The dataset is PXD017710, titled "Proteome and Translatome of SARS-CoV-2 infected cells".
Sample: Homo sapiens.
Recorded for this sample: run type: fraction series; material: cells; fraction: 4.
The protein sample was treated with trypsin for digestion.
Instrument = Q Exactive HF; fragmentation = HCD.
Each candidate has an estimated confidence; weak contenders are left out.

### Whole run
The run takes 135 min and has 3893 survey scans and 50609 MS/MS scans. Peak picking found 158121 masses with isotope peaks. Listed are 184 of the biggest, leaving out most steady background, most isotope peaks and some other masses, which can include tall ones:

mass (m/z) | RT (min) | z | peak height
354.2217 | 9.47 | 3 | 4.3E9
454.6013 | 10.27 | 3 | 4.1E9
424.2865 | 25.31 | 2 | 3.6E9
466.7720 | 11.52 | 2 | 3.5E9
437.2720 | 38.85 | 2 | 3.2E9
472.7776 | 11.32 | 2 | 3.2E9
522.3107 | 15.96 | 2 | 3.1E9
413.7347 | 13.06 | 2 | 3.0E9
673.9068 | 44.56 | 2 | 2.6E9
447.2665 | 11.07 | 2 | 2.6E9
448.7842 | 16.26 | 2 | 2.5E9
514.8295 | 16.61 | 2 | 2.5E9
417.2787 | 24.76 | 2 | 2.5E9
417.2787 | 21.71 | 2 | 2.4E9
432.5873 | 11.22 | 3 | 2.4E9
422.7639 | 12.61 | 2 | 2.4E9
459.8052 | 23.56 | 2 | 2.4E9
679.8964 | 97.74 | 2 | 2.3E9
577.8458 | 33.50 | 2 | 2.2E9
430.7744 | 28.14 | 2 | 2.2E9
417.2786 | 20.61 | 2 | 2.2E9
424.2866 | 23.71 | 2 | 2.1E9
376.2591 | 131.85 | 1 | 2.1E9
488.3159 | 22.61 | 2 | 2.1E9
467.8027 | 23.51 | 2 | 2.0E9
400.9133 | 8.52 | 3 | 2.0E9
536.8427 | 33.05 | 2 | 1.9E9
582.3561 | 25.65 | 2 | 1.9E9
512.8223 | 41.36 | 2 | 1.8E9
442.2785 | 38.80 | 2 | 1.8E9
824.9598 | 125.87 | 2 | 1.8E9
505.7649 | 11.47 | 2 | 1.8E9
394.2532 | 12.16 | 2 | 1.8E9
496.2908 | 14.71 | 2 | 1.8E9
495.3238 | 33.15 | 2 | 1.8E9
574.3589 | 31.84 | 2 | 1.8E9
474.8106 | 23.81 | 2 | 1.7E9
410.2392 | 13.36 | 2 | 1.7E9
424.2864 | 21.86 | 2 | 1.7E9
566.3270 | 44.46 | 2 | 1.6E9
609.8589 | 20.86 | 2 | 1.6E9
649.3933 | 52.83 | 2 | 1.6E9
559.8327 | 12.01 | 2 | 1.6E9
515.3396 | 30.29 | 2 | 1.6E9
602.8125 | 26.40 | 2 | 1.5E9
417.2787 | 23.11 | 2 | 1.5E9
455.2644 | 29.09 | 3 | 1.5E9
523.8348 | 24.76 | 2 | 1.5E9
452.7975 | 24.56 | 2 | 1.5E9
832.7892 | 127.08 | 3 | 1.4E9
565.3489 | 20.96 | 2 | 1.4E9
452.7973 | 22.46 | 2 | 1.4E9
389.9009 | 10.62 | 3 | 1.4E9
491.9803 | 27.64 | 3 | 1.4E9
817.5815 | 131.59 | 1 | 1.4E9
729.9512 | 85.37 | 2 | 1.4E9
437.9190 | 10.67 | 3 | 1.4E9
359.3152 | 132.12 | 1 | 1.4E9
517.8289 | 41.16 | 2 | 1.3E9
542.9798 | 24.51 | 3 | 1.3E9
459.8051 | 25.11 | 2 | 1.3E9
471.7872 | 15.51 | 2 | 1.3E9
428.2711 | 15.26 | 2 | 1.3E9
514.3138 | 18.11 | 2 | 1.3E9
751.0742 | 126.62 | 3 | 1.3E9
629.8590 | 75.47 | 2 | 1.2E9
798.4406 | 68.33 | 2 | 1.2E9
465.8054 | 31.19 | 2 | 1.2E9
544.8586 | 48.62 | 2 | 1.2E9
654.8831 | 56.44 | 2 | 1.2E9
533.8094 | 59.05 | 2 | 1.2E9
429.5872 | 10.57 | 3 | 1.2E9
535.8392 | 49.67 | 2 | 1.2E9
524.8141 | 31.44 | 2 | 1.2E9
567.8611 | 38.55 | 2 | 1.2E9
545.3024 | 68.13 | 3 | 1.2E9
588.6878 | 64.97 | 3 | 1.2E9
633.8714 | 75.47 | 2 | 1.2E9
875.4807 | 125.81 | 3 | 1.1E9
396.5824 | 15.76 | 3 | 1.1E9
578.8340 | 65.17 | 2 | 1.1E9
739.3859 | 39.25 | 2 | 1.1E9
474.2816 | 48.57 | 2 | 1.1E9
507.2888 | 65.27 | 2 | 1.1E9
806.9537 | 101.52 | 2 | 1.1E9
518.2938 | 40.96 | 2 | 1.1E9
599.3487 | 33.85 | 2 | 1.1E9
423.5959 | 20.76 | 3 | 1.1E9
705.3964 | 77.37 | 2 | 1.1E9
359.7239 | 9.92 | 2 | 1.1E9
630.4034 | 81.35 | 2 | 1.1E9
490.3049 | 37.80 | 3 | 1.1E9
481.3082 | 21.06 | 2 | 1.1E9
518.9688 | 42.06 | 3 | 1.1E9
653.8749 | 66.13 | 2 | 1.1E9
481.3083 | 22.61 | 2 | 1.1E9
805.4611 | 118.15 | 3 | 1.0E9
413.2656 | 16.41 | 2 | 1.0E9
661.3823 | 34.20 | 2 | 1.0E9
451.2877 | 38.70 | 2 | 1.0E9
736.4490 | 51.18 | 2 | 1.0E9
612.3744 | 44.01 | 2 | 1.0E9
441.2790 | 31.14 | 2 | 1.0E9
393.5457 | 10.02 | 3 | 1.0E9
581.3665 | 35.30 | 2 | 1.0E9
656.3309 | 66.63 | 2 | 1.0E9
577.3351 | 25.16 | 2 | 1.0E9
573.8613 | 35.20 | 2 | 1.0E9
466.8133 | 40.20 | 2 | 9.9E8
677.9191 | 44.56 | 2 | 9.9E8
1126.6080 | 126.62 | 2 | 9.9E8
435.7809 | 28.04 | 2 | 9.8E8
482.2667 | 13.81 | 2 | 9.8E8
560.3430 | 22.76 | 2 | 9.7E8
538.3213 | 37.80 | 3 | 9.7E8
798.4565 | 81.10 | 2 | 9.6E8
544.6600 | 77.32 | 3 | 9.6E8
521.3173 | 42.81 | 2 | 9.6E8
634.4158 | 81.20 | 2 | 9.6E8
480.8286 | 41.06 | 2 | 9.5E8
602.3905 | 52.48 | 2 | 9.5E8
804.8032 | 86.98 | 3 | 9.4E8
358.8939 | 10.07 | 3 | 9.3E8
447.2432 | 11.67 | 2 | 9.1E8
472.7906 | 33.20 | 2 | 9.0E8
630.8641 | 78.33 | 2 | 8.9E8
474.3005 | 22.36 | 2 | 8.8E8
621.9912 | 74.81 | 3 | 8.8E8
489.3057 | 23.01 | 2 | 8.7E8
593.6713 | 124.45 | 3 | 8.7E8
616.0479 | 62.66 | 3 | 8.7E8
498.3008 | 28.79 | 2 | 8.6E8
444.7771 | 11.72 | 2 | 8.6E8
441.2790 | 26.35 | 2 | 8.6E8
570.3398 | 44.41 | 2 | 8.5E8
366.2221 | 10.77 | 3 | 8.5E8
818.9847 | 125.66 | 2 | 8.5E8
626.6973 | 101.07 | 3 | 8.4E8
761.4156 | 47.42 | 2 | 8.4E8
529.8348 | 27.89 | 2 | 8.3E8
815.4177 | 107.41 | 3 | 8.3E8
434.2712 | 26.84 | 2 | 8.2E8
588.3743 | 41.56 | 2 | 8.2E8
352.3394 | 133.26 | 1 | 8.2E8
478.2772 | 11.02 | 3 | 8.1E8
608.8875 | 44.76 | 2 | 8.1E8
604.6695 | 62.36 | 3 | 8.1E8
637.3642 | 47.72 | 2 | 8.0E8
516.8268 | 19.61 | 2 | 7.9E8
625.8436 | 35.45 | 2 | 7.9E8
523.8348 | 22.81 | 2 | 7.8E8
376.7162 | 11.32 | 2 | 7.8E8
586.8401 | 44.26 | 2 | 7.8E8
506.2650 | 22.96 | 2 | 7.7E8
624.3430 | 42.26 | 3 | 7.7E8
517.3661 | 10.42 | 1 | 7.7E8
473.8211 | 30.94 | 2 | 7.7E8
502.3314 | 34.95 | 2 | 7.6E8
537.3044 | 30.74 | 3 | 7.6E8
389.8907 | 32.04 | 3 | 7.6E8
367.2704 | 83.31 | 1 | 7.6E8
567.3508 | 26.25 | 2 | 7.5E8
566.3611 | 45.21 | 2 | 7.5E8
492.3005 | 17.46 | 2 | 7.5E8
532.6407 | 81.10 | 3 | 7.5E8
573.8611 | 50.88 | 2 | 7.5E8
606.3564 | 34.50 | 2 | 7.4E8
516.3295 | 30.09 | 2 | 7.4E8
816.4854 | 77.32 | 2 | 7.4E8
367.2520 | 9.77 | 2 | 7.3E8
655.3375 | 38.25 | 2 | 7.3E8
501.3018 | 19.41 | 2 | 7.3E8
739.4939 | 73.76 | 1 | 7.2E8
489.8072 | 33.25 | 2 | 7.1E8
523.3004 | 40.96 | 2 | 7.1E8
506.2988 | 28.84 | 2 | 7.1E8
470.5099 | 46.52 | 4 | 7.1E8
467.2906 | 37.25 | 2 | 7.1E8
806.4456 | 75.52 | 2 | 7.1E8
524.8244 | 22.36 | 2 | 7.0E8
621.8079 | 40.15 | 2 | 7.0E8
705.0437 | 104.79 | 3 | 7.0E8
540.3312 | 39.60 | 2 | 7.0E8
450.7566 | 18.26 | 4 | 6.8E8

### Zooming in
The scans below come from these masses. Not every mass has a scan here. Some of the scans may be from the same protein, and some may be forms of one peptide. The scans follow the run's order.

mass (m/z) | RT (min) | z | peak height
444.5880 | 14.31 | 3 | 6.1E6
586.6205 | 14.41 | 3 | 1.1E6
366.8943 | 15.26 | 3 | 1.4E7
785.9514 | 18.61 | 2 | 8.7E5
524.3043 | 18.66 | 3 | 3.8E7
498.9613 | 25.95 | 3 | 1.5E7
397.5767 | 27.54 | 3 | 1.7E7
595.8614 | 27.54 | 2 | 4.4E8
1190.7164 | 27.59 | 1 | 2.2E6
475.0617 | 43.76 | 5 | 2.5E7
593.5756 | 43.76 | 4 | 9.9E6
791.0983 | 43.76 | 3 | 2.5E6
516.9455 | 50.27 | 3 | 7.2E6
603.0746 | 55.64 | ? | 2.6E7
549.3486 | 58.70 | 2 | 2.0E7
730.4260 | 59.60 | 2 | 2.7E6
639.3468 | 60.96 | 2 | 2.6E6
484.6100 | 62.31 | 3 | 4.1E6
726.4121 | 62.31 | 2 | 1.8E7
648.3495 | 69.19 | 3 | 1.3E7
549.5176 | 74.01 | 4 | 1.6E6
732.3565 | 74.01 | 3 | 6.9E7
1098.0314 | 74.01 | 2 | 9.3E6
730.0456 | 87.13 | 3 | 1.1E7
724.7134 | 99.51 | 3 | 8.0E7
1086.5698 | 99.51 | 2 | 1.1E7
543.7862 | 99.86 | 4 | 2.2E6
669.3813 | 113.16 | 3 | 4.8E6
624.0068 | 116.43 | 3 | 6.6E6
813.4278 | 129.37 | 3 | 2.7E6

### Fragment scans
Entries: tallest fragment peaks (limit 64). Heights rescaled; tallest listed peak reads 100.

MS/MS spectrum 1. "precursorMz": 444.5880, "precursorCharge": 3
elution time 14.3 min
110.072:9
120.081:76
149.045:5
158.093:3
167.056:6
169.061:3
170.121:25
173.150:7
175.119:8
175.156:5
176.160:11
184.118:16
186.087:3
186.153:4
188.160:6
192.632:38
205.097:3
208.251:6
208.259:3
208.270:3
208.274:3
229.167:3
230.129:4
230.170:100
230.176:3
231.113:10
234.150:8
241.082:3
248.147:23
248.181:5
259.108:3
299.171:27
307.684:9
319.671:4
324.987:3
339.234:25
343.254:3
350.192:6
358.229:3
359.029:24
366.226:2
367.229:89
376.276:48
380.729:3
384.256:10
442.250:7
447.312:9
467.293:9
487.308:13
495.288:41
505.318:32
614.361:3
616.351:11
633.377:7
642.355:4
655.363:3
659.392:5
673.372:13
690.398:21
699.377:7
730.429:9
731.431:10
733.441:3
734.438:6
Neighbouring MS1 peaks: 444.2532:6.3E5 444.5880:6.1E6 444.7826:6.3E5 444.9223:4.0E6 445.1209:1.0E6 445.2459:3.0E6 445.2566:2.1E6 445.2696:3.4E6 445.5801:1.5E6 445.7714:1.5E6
Best candidate: (tmt)-HQFGQEK(tmt) (confidence 99%)
From: SR-related and CTD-associated factor 8 (SCAF8, Q9UPN6)
Fragment matches: 376.276 y1, 505.318 y2, 633.377 y3, 690.398 y4, 367.229 b1, 184.118 b1 2+, 495.288 b2, 248.147 b2 2+, 642.355 b3, 699.377 b4, 350.192 b4 2+, 487.308 y2-H2O, 616.351 y3-NH3, 673.372 y4-NH3, 339.234 a1, 467.293 a2, 614.361 a3, 158.093 internal GQ-CO, 186.087 internal GQ, 205.097 internal FG, 110.072 immonium H, 120.081 immonium F, 230.170 whole tag

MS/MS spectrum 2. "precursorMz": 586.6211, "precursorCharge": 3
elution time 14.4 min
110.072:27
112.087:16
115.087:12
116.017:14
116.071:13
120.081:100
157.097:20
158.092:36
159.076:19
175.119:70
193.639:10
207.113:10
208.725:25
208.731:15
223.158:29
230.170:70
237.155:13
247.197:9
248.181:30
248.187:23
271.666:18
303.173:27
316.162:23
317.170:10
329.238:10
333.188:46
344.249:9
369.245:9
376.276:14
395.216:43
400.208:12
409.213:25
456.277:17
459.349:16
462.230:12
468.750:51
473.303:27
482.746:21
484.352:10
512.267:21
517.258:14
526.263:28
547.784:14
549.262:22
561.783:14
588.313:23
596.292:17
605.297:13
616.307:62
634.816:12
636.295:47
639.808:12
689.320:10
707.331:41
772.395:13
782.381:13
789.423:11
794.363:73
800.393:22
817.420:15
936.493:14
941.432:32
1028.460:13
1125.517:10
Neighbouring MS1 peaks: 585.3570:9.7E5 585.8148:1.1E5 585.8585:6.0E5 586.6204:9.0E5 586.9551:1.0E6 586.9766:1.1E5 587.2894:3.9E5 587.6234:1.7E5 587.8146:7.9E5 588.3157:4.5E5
Best candidate: (tmt)-RSC(cam)PSFSASSEGTR (confidence 99%)
From: Deoxycytidine kinase (DCK, P27707)
Fragment matches: 175.119 y1, 333.188 y3, 462.230 y4, 549.262 y5, 636.295 y6, 707.331 y7, 794.363 y8, 941.432 y9, 1028.460 y10, 1125.517 y11, 193.639 b1 2+, 473.303 b2, 237.155 b2 2+, 317.170 b3 2+, 817.420 b5, 409.213 b5 2+, 482.746 b6 2+, 526.263 b7 2+, 561.783 b8 2+, 605.297 b9 2+, 158.092 y1-NH3, 316.162 y3-NH3, 689.320 y7-H2O, 456.277 b2-NH3, 616.307 b3-NH3, 800.393 b5-NH3, 400.208 b5-H2O 2+, 517.258 b7-H2O 2+, 596.292 b9-H2O 2+, 639.808 b10-H2O 2+, 789.423 a5, 159.076 internal SA, 112.087 immonium R-NH3, 120.081 immonium F, 230.170 whole tag

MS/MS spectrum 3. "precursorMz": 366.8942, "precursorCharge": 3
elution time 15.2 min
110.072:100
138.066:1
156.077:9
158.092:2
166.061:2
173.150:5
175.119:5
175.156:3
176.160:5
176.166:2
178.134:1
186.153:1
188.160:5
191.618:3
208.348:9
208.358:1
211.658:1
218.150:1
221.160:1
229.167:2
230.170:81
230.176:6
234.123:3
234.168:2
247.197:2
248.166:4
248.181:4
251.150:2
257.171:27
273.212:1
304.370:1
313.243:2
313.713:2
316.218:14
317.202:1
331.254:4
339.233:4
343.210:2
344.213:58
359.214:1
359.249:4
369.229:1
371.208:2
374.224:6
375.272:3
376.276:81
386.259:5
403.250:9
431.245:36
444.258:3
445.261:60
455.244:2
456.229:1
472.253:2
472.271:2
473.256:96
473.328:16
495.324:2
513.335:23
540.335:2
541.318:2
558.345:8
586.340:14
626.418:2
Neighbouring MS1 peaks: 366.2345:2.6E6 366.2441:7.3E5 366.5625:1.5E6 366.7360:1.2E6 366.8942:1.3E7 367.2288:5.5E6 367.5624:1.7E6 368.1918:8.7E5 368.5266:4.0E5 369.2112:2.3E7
Best candidate: (tmt)-GGQPGPK(tmt) (confidence 90%)
From: Retinitis pigmentosa 1-like 1 protein (RP1L1, Q8IWN7)
Fragment matches: 376.276 y1, 473.328 y2, 344.213 b2, 472.271 b3, 359.249 y1-NH3, 455.244 b3-NH3, 316.218 a2, 230.170 whole tag

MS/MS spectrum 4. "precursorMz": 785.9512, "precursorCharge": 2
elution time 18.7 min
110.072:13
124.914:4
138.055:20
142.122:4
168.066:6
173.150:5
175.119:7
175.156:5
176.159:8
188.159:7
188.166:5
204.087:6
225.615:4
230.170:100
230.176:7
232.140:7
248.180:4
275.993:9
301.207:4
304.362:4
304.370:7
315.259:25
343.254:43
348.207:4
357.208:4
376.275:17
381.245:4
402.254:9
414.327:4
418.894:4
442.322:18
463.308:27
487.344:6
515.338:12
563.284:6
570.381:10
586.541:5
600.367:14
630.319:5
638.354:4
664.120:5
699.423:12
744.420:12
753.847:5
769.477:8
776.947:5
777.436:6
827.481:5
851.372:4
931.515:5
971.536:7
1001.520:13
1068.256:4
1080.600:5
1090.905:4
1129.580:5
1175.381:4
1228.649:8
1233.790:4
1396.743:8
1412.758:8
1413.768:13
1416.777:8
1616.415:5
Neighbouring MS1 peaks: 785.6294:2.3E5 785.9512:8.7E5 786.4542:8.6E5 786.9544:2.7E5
Best candidate: (tmt)-LVQEQGSHSK(tmt) (confidence 99%)
From: Myosin-10 (MYH10, P35580)
Fragment matches: 376.275 y1, 463.308 y2, 600.367 y3, 744.420 y5, 1001.520 y7, 1129.580 y8, 1228.649 y9, 343.254 b1, 442.322 b2, 570.381 b3, 699.423 b4, 827.481 b5, 971.536 b7, 315.259 a1, 414.327 a2, 776.947 prec-H2O 2+, 777.436 prec-NH3 2+, 110.072 immonium H, 230.170 whole tag

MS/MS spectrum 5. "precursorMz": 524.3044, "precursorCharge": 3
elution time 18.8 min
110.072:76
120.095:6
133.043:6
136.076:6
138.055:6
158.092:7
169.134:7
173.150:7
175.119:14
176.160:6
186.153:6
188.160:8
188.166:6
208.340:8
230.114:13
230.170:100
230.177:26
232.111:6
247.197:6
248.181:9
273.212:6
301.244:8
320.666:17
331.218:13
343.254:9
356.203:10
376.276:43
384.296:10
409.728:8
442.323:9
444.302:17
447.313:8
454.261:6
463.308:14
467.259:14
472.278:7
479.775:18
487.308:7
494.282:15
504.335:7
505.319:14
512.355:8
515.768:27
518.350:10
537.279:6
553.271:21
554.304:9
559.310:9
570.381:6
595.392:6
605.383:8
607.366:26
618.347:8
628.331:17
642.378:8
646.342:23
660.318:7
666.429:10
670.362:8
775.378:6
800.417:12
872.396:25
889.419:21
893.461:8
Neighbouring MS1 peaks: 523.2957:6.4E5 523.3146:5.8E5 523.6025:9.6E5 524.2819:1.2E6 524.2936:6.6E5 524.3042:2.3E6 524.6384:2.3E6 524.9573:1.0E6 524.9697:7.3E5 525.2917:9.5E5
The same neutral mass as scan 4, in a different charge state and at about the same time. Recurring here: that scan's b1, b2, b3, y1 and y2.
Best candidate: (tmt)-LVQEQGSHSK(tmt) (confidence 98%)
From: Myosin-10 (MYH10, P35580)
Fragment matches: 376.276 y1, 463.308 y2, 343.254 b1, 442.323 b2, 570.381 b3, 110.072 immonium H, 230.170 whole tag

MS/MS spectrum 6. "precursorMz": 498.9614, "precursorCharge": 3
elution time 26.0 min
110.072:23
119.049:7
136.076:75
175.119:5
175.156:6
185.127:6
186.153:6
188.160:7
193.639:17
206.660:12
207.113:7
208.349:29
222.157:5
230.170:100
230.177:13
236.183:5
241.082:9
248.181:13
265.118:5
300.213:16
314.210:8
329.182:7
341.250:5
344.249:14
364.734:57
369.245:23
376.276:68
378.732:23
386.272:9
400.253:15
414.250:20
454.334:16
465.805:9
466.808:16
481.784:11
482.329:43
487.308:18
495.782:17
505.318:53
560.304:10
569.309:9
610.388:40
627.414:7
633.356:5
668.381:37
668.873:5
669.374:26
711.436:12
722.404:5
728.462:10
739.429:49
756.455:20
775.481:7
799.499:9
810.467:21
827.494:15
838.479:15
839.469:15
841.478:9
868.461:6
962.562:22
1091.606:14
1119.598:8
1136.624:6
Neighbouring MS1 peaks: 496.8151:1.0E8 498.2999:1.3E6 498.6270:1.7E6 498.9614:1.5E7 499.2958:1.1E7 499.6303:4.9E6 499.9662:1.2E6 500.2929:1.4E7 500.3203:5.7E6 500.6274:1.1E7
Best candidate: (tmt)-RIQEAYEK(tmt) (confidence 99%)
From: Guanidino acid hydrolase, mitochondrial (AGMAT, Q9BSE5)
Fragment matches: 376.276 y1, 505.318 y2, 668.381 y3, 868.461 y5, 386.272 b1, 193.639 b1 2+, 627.414 b3, 314.210 b3 2+, 756.455 b4, 378.732 b4 2+, 827.494 b5, 414.250 b5 2+, 495.782 b6 2+, 1119.598 b7, 560.304 b7 2+, 487.308 y2-H2O, 482.329 b2-NH3, 610.388 b3-NH3, 810.467 b5-NH3, 728.462 a4, 799.499 a5, 1091.606 a7, 136.076 immonium Y, 230.170 whole tag

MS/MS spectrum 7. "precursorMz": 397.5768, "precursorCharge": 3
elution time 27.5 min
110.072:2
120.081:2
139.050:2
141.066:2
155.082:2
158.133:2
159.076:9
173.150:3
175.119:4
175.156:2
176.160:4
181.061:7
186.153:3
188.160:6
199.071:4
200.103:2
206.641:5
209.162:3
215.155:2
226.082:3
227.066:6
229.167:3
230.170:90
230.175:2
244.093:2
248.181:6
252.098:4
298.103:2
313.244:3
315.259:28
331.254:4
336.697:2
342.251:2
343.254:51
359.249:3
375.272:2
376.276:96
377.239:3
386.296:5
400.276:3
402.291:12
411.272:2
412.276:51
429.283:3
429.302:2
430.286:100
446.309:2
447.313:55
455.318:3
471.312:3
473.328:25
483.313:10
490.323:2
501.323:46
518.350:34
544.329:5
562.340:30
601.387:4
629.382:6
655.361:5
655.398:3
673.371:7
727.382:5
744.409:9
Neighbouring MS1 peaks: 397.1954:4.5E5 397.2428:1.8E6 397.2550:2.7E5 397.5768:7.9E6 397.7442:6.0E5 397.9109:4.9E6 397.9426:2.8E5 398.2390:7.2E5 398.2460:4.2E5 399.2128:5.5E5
Best candidate: (tmt)-ISAQDAK(tmt) (confidence 99%)
From: Enoyl-CoA hydratase, mitochondrial (ECHS1, P30084)
Fragment matches: 376.276 y1, 447.313 y2, 562.340 y3, 343.254 b1, 430.286 b2, 501.323 b3, 629.382 b4, 744.409 b5, 359.249 y1-NH3, 429.302 y2-H2O, 544.329 y3-H2O, 673.371 y4-NH3, 336.697 y4-H2O 2+, 412.276 b2-H2O, 483.313 b3-H2O, 727.382 b5-NH3, 315.259 a1, 402.291 a2, 473.328 a3, 601.387 a4, 141.066 internal SA-H2O, 159.076 internal SA, 200.103 internal AQ, 244.093 internal QD, 230.170 whole tag

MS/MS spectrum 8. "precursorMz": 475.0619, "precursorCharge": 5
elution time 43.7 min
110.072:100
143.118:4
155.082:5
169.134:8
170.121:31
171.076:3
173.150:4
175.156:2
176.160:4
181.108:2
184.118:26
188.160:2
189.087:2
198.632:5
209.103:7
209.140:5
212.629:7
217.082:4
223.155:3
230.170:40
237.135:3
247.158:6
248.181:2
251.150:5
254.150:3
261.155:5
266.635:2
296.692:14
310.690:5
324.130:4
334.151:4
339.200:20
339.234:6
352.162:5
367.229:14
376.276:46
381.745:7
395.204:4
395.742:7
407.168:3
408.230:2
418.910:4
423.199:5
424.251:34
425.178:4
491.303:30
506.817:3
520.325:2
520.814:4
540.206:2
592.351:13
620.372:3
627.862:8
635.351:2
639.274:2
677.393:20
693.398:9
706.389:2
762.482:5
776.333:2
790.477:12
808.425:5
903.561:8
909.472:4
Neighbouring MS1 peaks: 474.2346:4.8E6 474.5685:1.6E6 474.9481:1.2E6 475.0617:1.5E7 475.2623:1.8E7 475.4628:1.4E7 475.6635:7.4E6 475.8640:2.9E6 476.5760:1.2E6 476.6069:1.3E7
Best candidate: (tmt)-HGPVGLLHVDAHTDTTDK(tmt) (confidence 99%)
From: Guanidino acid hydrolase, mitochondrial (AGMAT, Q9BSE5)
Fragment matches: 376.276 y1, 491.303 y2, 592.351 y3, 693.398 y4, 808.425 y5, 909.472 y6, 367.229 b1, 184.118 b1 2+, 424.251 b2, 212.629 b2 2+, 261.155 b3 2+, 620.372 b4, 310.690 b4 2+, 677.393 b5, 339.200 b5 2+, 790.477 b6, 395.742 b6 2+, 903.561 b7, 520.814 b8 2+, 627.862 b10 2+, 418.910 b10 3+, 339.234 a1, 762.482 a6, 155.082 internal GP, 181.108 internal AH-CO, 189.087 internal TD-CO, 209.103 internal AH, 209.140 internal HV-CO, 217.082 internal TD, 223.155 internal LH-CO, 237.135 internal HV, 251.150 internal LH, 254.150 internal GPV, 324.130 internal DAH, 352.162 internal HVD, 423.199 internal HVDA, 425.178 internal DAHT, 110.072 immonium H, 230.170 whole tag

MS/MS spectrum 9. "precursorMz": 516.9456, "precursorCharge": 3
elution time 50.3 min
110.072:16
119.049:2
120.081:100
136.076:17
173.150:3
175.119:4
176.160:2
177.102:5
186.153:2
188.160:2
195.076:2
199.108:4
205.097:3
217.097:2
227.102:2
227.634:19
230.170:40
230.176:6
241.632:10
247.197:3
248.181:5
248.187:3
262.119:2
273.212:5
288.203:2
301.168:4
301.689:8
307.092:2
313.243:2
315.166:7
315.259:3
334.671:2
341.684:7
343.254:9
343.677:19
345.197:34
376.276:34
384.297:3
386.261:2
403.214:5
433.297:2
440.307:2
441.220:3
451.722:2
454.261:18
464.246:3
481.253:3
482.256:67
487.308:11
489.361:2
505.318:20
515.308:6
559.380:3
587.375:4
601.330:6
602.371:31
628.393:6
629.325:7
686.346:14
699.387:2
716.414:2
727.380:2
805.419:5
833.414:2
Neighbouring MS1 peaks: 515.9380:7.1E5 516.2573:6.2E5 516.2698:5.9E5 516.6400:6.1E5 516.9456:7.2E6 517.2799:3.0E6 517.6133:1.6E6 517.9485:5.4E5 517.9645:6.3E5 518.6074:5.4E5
Best candidate: (tmt)-DHFGFNPEK(tmt) (confidence 99%)
From: SR-related and CTD-associated factor 8 (SCAF8, Q9UPN6)
Fragment matches: 376.276 y1, 505.318 y2, 602.371 y3, 301.689 y3 2+, 716.414 y4, 345.197 b1, 482.256 b2, 241.632 b2 2+, 629.325 b3, 315.166 b3 2+, 686.346 b4, 343.677 b4 2+, 833.414 b5, 487.308 y2-H2O, 699.387 y4-NH3, 464.246 b2-H2O, 334.671 b4-H2O 2+, 454.261 a2, 601.330 a3, 805.419 a5, 177.102 internal FG-CO, 199.108 internal PE-CO, 205.097 internal FG, 227.102 internal PE, 262.119 internal FN, 110.072 immonium H, 120.081 immonium F, 230.170 whole tag

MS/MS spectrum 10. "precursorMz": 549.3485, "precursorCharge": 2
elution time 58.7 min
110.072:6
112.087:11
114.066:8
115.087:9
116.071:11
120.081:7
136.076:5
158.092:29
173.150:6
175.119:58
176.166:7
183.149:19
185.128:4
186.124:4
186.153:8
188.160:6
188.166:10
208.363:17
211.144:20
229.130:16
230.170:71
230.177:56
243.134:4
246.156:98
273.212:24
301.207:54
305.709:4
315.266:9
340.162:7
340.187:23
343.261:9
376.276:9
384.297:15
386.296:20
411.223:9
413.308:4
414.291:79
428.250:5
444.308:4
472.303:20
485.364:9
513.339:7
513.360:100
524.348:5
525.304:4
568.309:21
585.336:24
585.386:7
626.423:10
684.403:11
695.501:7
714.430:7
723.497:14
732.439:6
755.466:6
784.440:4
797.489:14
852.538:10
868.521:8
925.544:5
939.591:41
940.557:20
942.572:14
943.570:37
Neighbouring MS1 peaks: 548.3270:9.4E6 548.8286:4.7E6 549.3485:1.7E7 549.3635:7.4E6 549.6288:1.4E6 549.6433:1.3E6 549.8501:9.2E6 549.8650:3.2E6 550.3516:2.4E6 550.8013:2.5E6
Best candidate: (tmt)-AIVPLEAR (confidence 99%)
From: Transcription elongation regulator 1 (TCERG1, O14776)
Fragment matches: 175.119 y1, 246.156 y2, 585.336 y5, 684.403 y6, 797.489 y7, 301.207 b1, 414.291 b2, 513.360 b3, 723.497 b5, 852.538 b6, 158.092 y1-NH3, 229.130 y2-NH3, 568.309 y5-NH3, 273.212 a1, 386.296 a2, 485.364 a3, 695.501 a5, 183.149 internal PL-CO, 211.144 internal PL, 243.134 internal LE, 340.187 internal PLE, 411.223 internal PLEA, 112.087 immonium R-NH3, 230.170 whole tag

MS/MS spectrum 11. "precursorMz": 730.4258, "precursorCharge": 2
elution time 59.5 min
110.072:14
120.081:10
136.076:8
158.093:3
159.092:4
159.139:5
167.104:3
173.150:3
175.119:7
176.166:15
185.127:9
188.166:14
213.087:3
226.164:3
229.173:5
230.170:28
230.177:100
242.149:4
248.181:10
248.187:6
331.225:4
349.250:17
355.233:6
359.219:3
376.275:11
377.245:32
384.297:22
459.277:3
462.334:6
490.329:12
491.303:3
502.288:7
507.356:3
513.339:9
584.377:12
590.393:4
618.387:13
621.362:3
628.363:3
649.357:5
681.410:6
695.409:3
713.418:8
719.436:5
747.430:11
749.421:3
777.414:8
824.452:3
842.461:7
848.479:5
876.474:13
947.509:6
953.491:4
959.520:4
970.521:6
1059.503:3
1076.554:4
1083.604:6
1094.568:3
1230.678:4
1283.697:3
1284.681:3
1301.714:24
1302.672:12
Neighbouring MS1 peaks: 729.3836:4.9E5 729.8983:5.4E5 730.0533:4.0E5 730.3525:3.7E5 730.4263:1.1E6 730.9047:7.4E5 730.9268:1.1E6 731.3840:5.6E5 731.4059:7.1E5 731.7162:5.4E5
Best candidate: (tmt)-FLQHSNQK(tmt) (confidence 95%)
From: Sterol regulatory element-binding protein 1 (SREBF1, P36956)
Fragment matches: 376.275 y1, 970.521 y6, 1083.604 y7, 377.245 b1, 490.329 b2, 618.387 b3, 842.461 b5, 953.491 y6-NH3, 824.452 b5-H2O, 349.250 a1, 462.334 a2, 590.393 a3, 110.072 immonium H, 120.081 immonium F, 230.170 whole tag

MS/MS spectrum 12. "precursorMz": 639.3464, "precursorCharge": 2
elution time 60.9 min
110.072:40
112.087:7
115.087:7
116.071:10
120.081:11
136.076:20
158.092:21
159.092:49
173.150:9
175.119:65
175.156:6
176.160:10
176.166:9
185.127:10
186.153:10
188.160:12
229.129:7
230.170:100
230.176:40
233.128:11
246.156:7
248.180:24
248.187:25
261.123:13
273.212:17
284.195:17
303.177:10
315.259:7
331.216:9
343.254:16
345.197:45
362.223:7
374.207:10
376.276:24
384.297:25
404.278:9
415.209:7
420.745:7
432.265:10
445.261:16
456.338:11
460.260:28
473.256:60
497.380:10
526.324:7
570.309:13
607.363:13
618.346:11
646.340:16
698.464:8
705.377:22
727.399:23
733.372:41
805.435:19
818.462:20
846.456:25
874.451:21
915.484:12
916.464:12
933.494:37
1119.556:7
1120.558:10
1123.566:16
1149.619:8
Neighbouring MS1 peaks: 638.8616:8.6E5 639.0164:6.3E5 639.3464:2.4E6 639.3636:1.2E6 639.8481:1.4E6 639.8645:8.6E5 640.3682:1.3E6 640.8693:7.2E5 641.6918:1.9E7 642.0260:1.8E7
Best candidate: (tmt)-DQPYLWAR (confidence 99%)
From: RNA ligase 1 (RLIG1, Q8N999)
Fragment matches: 175.119 y1, 246.156 y2, 805.435 y6, 933.494 y7, 345.197 b1, 473.256 b2, 570.309 b3, 733.372 b4, 846.456 b5, 158.092 y1-NH3, 229.129 y2-NH3, 415.209 y3-NH3, 916.464 y7-NH3, 445.261 a2, 705.377 a4, 818.462 a5, 374.207 internal PYL, 112.087 immonium R-NH3, 136.076 immonium Y, 159.092 immonium W, 230.170 whole tag

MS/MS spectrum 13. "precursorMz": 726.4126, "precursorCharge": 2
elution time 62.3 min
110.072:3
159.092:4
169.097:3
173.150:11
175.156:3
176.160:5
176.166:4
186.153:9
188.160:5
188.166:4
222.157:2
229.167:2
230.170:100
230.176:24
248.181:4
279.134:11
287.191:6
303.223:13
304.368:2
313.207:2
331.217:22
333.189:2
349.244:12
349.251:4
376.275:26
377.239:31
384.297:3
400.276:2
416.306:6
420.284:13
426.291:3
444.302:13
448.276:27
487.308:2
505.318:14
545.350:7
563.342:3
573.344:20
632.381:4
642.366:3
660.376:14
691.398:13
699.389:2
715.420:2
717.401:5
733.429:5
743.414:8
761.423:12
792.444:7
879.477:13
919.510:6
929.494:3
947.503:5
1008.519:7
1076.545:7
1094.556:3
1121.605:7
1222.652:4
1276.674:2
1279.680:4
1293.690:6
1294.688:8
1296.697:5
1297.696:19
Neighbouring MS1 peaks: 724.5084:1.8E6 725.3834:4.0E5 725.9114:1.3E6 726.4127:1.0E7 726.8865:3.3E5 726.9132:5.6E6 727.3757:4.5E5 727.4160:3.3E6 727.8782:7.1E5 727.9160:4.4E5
Best candidate: (tmt)-TLESTWEK(tmt) (confidence 99%)
From: Transcription elongation regulator 1 (TCERG1, O14776)
Fragment matches: 376.275 y1, 505.318 y2, 691.398 y3, 792.444 y4, 879.477 y5, 1008.519 y6, 1121.605 y7, 331.217 b1, 444.302 b2, 573.344 b3, 660.376 b4, 761.423 b5, 947.503 b6, 1076.545 b7, 487.308 y2-H2O, 426.291 b2-H2O, 642.366 b4-H2O, 743.414 b5-H2O, 929.494 b6-H2O, 303.223 a1, 416.306 a2, 545.350 a3, 632.381 a4, 733.429 a5, 919.510 a6, 717.401 prec-H2O 2+, 159.092 immonium W, 230.170 whole tag

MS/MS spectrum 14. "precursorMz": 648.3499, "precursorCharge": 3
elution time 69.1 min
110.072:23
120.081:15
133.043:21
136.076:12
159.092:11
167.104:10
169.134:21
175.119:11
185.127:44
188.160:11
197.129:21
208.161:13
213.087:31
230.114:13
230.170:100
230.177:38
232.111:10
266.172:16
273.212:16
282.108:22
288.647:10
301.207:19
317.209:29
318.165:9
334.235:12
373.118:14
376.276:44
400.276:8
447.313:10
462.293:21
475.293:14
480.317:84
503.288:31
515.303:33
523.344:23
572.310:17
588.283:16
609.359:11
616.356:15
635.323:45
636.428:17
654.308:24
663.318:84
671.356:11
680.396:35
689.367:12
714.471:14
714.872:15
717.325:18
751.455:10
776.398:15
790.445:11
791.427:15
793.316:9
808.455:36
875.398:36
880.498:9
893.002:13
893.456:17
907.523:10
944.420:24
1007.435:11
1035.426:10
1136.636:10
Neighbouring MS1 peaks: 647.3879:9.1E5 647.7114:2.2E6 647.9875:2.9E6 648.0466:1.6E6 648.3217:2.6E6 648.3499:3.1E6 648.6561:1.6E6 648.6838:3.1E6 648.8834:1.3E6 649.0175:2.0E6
Best candidate: (tmt)-AVDSSSMREDLFK(tmt) (confidence 99%)
From: Transcription elongation regulator 1 (TCERG1, O14776)
Fragment matches: 376.276 y1, 523.344 y2, 636.428 y3, 751.455 y4, 880.498 y5, 671.356 y9 2+, 714.872 y10 2+, 301.207 b1, 400.276 b2, 515.303 b3, 689.367 b5, 776.398 b6, 654.308 b10 2+, 588.283 b9-NH3 2+, 273.212 a1, 120.081 immonium F, 230.170 whole tag

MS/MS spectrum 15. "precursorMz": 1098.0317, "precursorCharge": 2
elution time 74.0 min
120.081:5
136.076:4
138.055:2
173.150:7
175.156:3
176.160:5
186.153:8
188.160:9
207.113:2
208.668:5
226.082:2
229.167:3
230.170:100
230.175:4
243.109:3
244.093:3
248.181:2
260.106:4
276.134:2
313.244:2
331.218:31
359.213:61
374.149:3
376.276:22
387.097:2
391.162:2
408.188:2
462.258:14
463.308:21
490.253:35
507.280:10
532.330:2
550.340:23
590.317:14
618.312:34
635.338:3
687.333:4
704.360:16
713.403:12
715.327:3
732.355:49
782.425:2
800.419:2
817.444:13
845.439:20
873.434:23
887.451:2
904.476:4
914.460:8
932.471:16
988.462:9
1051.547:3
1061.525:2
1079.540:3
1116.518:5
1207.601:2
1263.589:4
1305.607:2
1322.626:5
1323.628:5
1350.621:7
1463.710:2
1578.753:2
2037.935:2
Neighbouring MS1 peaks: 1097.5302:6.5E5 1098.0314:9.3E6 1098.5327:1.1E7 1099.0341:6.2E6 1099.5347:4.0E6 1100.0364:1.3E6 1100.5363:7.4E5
Best candidate: (tmt)-EMQNLSFQDC(cam)YSSK(tmt) (confidence 99%)
From: Enoyl-CoA hydratase, mitochondrial (ECHS1, P30084)
Fragment matches: 376.276 y1, 463.308 y2, 550.340 y3, 713.403 y4, 873.434 y5, 988.462 y6, 1116.518 y7, 1263.589 y8, 1350.621 y9, 1463.710 y10, 359.213 b1, 490.253 b2, 618.312 b3, 732.355 b4, 845.439 b5, 932.471 b6, 1079.540 b7, 1207.601 b8, 1322.626 b9, 532.330 y3-H2O, 715.327 b4-NH3, 914.460 b6-H2O, 1061.525 b7-H2O, 1305.607 b9-NH3, 331.218 a1, 462.258 a2, 590.317 a3, 704.360 a4, 817.444 a5, 904.476 a6, 1051.547 a7, 243.109 internal QN, 244.093 internal QD, 260.106 internal MQ, 276.134 internal FQ, 374.149 internal MQN, 391.162 internal FQD, 120.081 immonium F, 136.076 immonium Y, 230.170 whole tag, 1323.628 b9 M+1

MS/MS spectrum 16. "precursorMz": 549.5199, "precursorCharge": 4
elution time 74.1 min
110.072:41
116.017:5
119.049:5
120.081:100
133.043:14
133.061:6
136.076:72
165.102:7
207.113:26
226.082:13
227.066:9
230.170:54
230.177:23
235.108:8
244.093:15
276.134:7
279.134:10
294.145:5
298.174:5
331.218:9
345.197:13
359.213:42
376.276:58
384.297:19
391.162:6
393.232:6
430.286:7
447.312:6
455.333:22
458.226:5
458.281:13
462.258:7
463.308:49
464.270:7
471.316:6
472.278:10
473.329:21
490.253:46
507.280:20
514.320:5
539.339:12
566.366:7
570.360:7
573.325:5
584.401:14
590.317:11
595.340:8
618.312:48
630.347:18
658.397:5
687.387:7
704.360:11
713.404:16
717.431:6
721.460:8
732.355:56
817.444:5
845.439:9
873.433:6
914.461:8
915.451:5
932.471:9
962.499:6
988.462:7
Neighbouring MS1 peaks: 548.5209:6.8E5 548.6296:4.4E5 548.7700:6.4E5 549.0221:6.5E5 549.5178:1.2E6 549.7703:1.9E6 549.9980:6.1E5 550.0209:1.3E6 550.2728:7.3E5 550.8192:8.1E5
Same neutral mass as scan 15, in a different charge state and at about the same time. The peaks in common include scan 15's b4, b5, b6, y1, y2, y4, y5 and y6.
Best candidate: (tmt)-EMQNLSFQDC(cam)YSSK(tmt) (confidence 99%)
From: Enoyl-CoA hydratase, mitochondrial (ECHS1, P30084)
Fragment matches: 376.276 y1, 463.308 y2, 713.404 y4, 873.433 y5, 988.462 y6, 359.213 b1, 490.253 b2, 618.312 b3, 732.355 b4, 845.439 b5, 932.471 b6, 914.461 b6-H2O, 915.451 b6-NH3, 331.218 a1, 462.258 a2, 590.317 a3, 704.360 a4, 817.444 a5, 207.113 internal SF-CO, 235.108 internal SF, 244.093 internal QD, 276.134 internal FQ, 391.162 internal FQD, 120.081 immonium F, 133.043 immonium C(cam), 136.076 immonium Y, 230.170 whole tag

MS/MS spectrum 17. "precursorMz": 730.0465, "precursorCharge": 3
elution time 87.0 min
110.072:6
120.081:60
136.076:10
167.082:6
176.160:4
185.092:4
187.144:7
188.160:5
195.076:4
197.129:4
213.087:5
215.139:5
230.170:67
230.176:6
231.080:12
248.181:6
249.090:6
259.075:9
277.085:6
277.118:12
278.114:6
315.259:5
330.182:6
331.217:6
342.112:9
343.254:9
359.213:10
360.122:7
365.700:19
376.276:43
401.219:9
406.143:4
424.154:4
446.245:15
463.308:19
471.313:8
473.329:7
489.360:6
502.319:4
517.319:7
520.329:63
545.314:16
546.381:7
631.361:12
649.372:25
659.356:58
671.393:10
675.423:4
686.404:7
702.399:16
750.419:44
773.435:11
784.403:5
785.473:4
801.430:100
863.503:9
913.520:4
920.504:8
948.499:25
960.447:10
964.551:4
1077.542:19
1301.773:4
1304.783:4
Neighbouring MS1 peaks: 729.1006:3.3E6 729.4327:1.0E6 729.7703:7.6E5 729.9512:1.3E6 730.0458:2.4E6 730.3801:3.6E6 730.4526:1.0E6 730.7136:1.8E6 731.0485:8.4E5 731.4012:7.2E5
Best candidate: (tmt)-ESVNAAFEM(ox)TLTEGSK(tmt) (confidence 99%)
From: Enoyl-CoA hydratase, mitochondrial (ECHS1, P30084)
Fragment matches: 376.276 y1, 463.308 y2, 520.329 y3, 649.372 y4, 750.419 y5, 863.503 y6, 964.551 y7, 359.213 b1, 446.245 b2, 545.314 b3, 659.356 b4, 801.430 b6, 948.499 b7, 1077.542 b8, 502.319 y3-H2O, 631.361 y4-H2O, 784.403 b6-NH3, 331.217 a1, 517.319 a3, 773.435 a6, 920.504 a7, 187.144 internal TL-CO, 197.129 internal TL-H2O, 215.139 internal TL, 231.080 internal M(ox)T-H2O, 249.090 internal M(ox)T, 259.075 internal EM(ox)-H2O, 277.085 internal EM(ox), 277.118 internal FE, 406.143 internal FEM(ox)-H2O, 424.154 internal FEM(ox), 120.081 immonium F, 230.170 whole tag

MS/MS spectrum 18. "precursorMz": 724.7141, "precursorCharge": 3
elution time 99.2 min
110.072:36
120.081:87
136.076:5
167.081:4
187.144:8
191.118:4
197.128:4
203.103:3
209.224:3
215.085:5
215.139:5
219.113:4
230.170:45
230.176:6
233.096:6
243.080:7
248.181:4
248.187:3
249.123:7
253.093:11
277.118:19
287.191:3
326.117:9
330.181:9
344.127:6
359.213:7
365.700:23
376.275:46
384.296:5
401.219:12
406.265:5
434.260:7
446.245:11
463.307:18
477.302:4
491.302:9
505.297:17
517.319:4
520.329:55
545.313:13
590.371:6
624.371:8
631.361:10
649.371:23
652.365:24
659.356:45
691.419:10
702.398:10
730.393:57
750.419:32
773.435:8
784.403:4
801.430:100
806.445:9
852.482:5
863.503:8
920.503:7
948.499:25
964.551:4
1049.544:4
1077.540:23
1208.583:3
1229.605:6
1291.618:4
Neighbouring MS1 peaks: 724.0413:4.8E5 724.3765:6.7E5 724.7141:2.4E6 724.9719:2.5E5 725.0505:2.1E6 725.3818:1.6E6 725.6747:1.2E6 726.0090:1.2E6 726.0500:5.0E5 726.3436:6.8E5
Compared with scan 17, the neutral mass is about 16.00 Da lighter. Recurring here: that scan's b8, y1, y2, y3, y4, y5, y6 and y7.
Best candidate: (tmt)-ESVNAAFEMTLTEGSK(tmt) (confidence 99%)
From: Enoyl-CoA hydratase, mitochondrial (ECHS1, P30084)
Fragment matches: 376.275 y1, 463.307 y2, 520.329 y3, 649.371 y4, 750.419 y5, 863.503 y6, 964.551 y7, 359.213 b1, 446.245 b2, 545.313 b3, 659.356 b4, 730.393 b5, 801.430 b6, 948.499 b7, 1077.540 b8, 1208.583 b9, 631.361 y4-H2O, 784.403 b6-NH3, 1291.618 b10-H2O, 517.319 a3, 702.398 a5, 773.435 a6, 920.503 a7, 1049.544 a8, 187.144 internal TL-CO, 191.118 internal AF-CO, 197.128 internal TL-H2O, 215.085 internal MT-H2O, 215.139 internal TL, 219.113 internal AF, 233.096 internal MT, 249.123 internal FE-CO, 277.118 internal FE, 120.081 immonium F, 230.170 whole tag

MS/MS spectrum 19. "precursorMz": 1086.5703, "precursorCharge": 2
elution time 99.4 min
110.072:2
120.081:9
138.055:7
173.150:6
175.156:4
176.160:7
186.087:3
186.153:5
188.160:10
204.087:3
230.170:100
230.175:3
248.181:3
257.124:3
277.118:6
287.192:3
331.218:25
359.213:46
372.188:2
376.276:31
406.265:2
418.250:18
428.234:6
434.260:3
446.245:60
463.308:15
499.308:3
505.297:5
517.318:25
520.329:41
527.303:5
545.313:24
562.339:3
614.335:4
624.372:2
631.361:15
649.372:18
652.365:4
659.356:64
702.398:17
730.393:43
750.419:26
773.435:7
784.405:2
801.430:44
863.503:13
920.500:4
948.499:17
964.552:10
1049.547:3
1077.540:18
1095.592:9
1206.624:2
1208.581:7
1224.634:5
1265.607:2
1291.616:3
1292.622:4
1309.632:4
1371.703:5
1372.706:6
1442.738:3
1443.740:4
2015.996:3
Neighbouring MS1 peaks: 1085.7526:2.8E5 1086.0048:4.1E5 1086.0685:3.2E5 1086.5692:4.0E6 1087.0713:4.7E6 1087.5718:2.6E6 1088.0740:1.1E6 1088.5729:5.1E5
Same neutral mass as scan 18, in a different charge state and at about the same time. The peaks in common include scan 18's b9, y1, y2, y3, y4, y5, y6 and y7.
Best candidate: (tmt)-ESVNAAFEMTLTEGSK(tmt) (confidence 99%)
From: Enoyl-CoA hydratase, mitochondrial (ECHS1, P30084)
Fragment matches: 376.276 y1, 463.308 y2, 520.329 y3, 649.372 y4, 750.419 y5, 863.503 y6, 964.552 y7, 1095.592 y8, 1224.634 y9, 1371.703 y10, 1442.738 y11, 359.213 b1, 446.245 b2, 545.313 b3, 659.356 b4, 730.393 b5, 801.430 b6, 948.499 b7, 1077.540 b8, 1208.581 b9, 1309.632 b10, 631.361 y4-H2O, 1206.624 y9-H2O, 428.234 b2-H2O, 527.303 b3-H2O, 784.405 b6-NH3, 1291.616 b10-H2O, 331.218 a1, 418.250 a2, 517.318 a3, 702.398 a5, 773.435 a6, 920.500 a7, 1049.547 a8, 186.087 internal NA, 257.124 internal NAA, 277.118 internal FE, 372.188 internal SVNA, 120.081 immonium F, 230.170 whole tag, 1292.622 b10-H2O M+1, 1372.706 y10 M+1, 1443.740 y11 M+1

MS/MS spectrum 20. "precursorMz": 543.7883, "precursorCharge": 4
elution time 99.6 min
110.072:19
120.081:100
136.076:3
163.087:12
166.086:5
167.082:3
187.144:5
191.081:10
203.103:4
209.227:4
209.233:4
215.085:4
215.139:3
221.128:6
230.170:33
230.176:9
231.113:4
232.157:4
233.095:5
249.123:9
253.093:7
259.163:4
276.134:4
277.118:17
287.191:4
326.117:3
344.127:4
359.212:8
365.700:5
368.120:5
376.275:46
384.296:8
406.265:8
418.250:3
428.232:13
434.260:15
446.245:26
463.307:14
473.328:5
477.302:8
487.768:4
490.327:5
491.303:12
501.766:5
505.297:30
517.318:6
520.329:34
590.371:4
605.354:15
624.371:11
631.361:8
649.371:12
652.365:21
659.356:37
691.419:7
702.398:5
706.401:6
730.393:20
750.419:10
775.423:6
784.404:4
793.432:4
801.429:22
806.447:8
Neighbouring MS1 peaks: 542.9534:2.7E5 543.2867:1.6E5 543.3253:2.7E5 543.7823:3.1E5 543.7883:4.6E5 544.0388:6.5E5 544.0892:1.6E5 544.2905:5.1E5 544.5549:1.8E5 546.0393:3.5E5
Same neutral mass as scan 19, in a different charge state and at about the same time. Shared peaks include that scan's b4, b5, b6, y1, y2, y3, y4 and y5.
Best candidate: (tmt)-ESVNAAFEMTLTEGSK(tmt) (confidence 99%)
From: Enoyl-CoA hydratase, mitochondrial (ECHS1, P30084)
Fragment matches: 376.275 y1, 463.307 y2, 232.157 y2 2+, 520.329 y3, 649.371 y4, 750.419 y5, 359.212 b1, 446.245 b2, 659.356 b4, 730.393 b5, 801.429 b6, 631.361 y4-H2O, 428.232 b2-H2O, 784.404 b6-NH3, 418.250 a2, 517.318 a3, 702.398 a5, 187.144 internal TL-CO, 215.085 internal MT-H2O, 215.139 internal TL, 233.095 internal MT, 249.123 internal FE-CO, 277.118 internal FE, 120.081 immonium F, 230.170 whole tag

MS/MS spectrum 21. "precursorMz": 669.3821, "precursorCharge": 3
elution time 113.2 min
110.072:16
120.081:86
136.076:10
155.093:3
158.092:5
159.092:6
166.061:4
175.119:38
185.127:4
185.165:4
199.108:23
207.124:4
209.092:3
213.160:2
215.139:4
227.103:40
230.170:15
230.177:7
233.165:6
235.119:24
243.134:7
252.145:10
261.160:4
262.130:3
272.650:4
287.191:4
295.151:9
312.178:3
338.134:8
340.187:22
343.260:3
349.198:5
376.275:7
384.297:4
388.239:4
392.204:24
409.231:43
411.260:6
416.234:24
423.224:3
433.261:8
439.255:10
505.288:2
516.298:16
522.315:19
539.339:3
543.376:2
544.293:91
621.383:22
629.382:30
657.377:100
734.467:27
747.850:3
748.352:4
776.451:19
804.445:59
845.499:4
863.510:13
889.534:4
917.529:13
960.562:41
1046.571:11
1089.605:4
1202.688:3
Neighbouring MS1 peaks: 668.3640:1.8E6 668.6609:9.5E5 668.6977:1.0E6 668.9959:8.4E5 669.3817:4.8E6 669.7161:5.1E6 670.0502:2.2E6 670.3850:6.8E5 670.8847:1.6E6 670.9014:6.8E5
Best candidate: (tmt)-GEQLFLEPELVIPHR (confidence 99%)
From: Sphingomyelin phosphodiesterase 4 (SMPD4, Q9NXE4)
Fragment matches: 175.119 y1, 312.178 y2, 409.231 y3, 522.315 y4, 621.383 y5, 734.467 y6, 863.510 y7, 960.562 y8, 1089.605 y9, 1202.688 y10, 287.191 b1, 416.234 b2, 544.293 b3, 657.377 b4, 804.445 b5, 917.529 b6, 1046.571 b7, 158.092 y1-NH3, 295.151 y2-NH3, 392.204 y3-NH3, 505.288 y4-NH3, 845.499 y7-H2O, 388.239 a2, 516.298 a3, 629.382 a4, 776.451 a5, 889.534 a6, 185.165 internal LV-CO, 199.108 internal EP-CO, 207.124 internal PH-CO, 209.092 internal EP-H2O, 213.160 internal LV, 215.139 internal LE-CO, 227.103 internal EP, 233.165 internal LF-CO, 235.119 internal PH, 243.134 internal LE, 261.160 internal LF, 340.187 internal LEP, 439.255 internal PELV, 110.072 immonium H, 120.081 immonium F, 230.170 whole tag

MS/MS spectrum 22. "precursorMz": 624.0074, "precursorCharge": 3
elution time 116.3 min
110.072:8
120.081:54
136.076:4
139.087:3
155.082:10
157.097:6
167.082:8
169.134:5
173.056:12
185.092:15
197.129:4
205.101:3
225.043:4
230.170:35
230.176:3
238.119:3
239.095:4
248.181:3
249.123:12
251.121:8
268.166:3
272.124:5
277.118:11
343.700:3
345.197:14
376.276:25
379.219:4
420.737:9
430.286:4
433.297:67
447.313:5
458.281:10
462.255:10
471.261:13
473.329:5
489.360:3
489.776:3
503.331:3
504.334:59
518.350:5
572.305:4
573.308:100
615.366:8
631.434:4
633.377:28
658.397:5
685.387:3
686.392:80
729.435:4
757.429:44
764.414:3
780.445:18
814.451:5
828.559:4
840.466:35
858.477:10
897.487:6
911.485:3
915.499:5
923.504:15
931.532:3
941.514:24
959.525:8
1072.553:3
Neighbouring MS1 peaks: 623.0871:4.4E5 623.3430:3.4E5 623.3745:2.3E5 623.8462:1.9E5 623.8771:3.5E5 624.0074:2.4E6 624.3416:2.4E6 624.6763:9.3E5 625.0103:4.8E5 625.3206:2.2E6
Best candidate: (tmt)-DIDLATTMFEAGK(tmt) (confidence 99%)
From: PDZ domain-containing protein GIPC2 (GIPC2, Q8TF65)
Fragment matches: 376.276 y1, 433.297 y2, 504.334 y3, 633.377 y4, 780.445 y5, 911.485 y6, 345.197 b1, 458.281 b2, 573.308 b3, 686.392 b4, 757.429 b5, 858.477 b6, 959.525 b7, 615.366 y4-H2O, 840.466 b6-H2O, 941.514 b7-H2O, 1072.553 b8-H2O, 430.286 a2, 658.397 a4, 729.435 a5, 931.532 a7, 249.123 internal FE-CO, 277.118 internal FE, 120.081 immonium F, 230.170 whole tag

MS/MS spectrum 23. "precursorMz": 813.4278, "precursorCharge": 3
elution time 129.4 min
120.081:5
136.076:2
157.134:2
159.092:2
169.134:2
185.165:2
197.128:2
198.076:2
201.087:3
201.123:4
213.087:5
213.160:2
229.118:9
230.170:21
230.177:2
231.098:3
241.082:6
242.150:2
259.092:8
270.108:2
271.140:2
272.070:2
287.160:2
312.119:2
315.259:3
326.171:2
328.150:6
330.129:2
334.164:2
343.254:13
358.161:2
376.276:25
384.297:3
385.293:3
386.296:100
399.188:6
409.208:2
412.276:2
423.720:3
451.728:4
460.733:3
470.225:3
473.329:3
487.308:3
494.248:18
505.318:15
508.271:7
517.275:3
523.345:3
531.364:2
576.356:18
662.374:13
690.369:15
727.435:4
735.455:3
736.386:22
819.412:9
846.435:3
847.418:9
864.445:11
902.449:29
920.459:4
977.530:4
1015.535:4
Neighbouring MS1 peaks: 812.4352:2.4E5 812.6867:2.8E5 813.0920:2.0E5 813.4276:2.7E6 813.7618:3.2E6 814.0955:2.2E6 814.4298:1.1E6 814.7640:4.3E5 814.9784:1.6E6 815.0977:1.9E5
Best candidate: (tmt)-IC(triox)PVETLVEEAIQC(cam)AEK(tmt) (confidence 90%)
From: Enoyl-CoA hydratase, mitochondrial (ECHS1, P30084)
Fragment matches: 376.276 y1, 505.318 y2, 576.356 y3, 736.386 y4, 864.445 y5, 977.530 y6, 343.254 b1, 494.248 b2, 690.369 b4, 819.412 b5, 920.459 b6, 487.308 y2-H2O, 846.435 y5-H2O, 847.418 y5-NH3, 423.720 y5-H2O 2+, 902.449 b6-H2O, 1015.535 b7-H2O, 315.259 a1, 662.374 a4, 169.134 internal PV-CO, 185.165 internal LV-CO, 197.128 internal PV, 201.087 internal EA, 201.123 internal VE-CO, 213.087 internal ET-H2O, 213.160 internal LV, 229.118 internal VE, 231.098 internal ET, 241.082 internal EE-H2O, 242.150 internal IQ, 259.092 internal EE, 312.119 internal EEA-H2O, 326.171 internal PVE, 330.129 internal EEA, 358.161 internal VEE, 230.170 whole tag

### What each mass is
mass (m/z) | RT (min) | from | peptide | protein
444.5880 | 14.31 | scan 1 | (tmt)-HQFGQEK(tmt) | SCAF8
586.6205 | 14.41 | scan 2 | (tmt)-RSC(cam)PSFSASSEGTR | DCK
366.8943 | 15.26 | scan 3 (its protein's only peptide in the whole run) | (tmt)-GGQPGPK(tmt) | RP1L1 (rests on one peptide)
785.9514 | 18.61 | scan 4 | (tmt)-LVQEQGSHSK(tmt) | MYH10
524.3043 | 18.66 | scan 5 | (tmt)-LVQEQGSHSK(tmt) | MYH10
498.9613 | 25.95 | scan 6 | (tmt)-RIQEAYEK(tmt) | AGMAT
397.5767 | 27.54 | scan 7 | (tmt)-ISAQDAK(tmt) | ECHS1
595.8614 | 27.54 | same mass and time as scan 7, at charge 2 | (tmt)-ISAQDAK(tmt) | ECHS1
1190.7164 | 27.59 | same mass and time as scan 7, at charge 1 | (tmt)-ISAQDAK(tmt) | ECHS1
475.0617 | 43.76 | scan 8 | (tmt)-HGPVGLLHVDAHTDTTDK(tmt) | AGMAT
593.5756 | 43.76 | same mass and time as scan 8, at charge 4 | (tmt)-HGPVGLLHVDAHTDTTDK(tmt) | AGMAT
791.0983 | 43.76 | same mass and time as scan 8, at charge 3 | (tmt)-HGPVGLLHVDAHTDTTDK(tmt) | AGMAT
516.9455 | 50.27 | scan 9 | (tmt)-DHFGFNPEK(tmt) | SCAF8
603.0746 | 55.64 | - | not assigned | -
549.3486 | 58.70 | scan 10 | (tmt)-AIVPLEAR | TCERG1
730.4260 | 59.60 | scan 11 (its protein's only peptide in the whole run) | (tmt)-FLQHSNQK(tmt) | SREBF1 (rests on one peptide)
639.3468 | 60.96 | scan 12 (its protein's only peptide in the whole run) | (tmt)-DQPYLWAR | RLIG1 (rests on one peptide)
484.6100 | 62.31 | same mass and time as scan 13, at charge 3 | (tmt)-TLESTWEK(tmt) | TCERG1
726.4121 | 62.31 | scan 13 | (tmt)-TLESTWEK(tmt) | TCERG1
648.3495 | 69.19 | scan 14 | (tmt)-AVDSSSMREDLFK(tmt) | TCERG1
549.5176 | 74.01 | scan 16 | (tmt)-EMQNLSFQDC(cam)YSSK(tmt) | ECHS1
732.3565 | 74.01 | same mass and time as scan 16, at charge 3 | (tmt)-EMQNLSFQDC(cam)YSSK(tmt) | ECHS1
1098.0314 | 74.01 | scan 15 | (tmt)-EMQNLSFQDC(cam)YSSK(tmt) | ECHS1
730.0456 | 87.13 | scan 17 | (tmt)-ESVNAAFEM(ox)TLTEGSK(tmt) | ECHS1
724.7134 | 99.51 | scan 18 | (tmt)-ESVNAAFEMTLTEGSK(tmt) | ECHS1
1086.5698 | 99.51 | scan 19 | (tmt)-ESVNAAFEMTLTEGSK(tmt) | ECHS1
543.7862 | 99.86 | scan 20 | (tmt)-ESVNAAFEMTLTEGSK(tmt) | ECHS1
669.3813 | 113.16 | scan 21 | (tmt)-GEQLFLEPELVIPHR | SMPD4
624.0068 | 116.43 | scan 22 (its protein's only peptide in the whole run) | (tmt)-DIDLATTMFEAGK(tmt) | GIPC2 (rests on one peptide)
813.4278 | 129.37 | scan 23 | (tmt)-IC(triox)PVETLVEEAIQC(cam)AEK(tmt) | ECHS1

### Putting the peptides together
- Scans 1 and 9: 2 peptides of SR-related and CTD-associated factor 8 (SCAF8, Q9UPN6). These scans cover residues 75-81 and 1083-1091 of its 1271 residues.
- Scans 6 and 8: 2 peptides of Guanidino acid hydrolase, mitochondrial (AGMAT, Q9BSE5). These scans cover residues 140-147 and 176-193 of its 352 residues.
- Scans 7, 15, 16, 17, 18, 19, 20 and 23: 4 peptides of Enoyl-CoA hydratase, mitochondrial (ECHS1, P30084). These scans cover residues 102-115, 198-204, 212-228 and 242-257 of its 290 residues.
- Scans 10, 13 and 14: 3 peptides of Transcription elongation regulator 1 (TCERG1, O14776). These scans cover residues 452-459, 655-662 and 829-841 of its 1098 residues.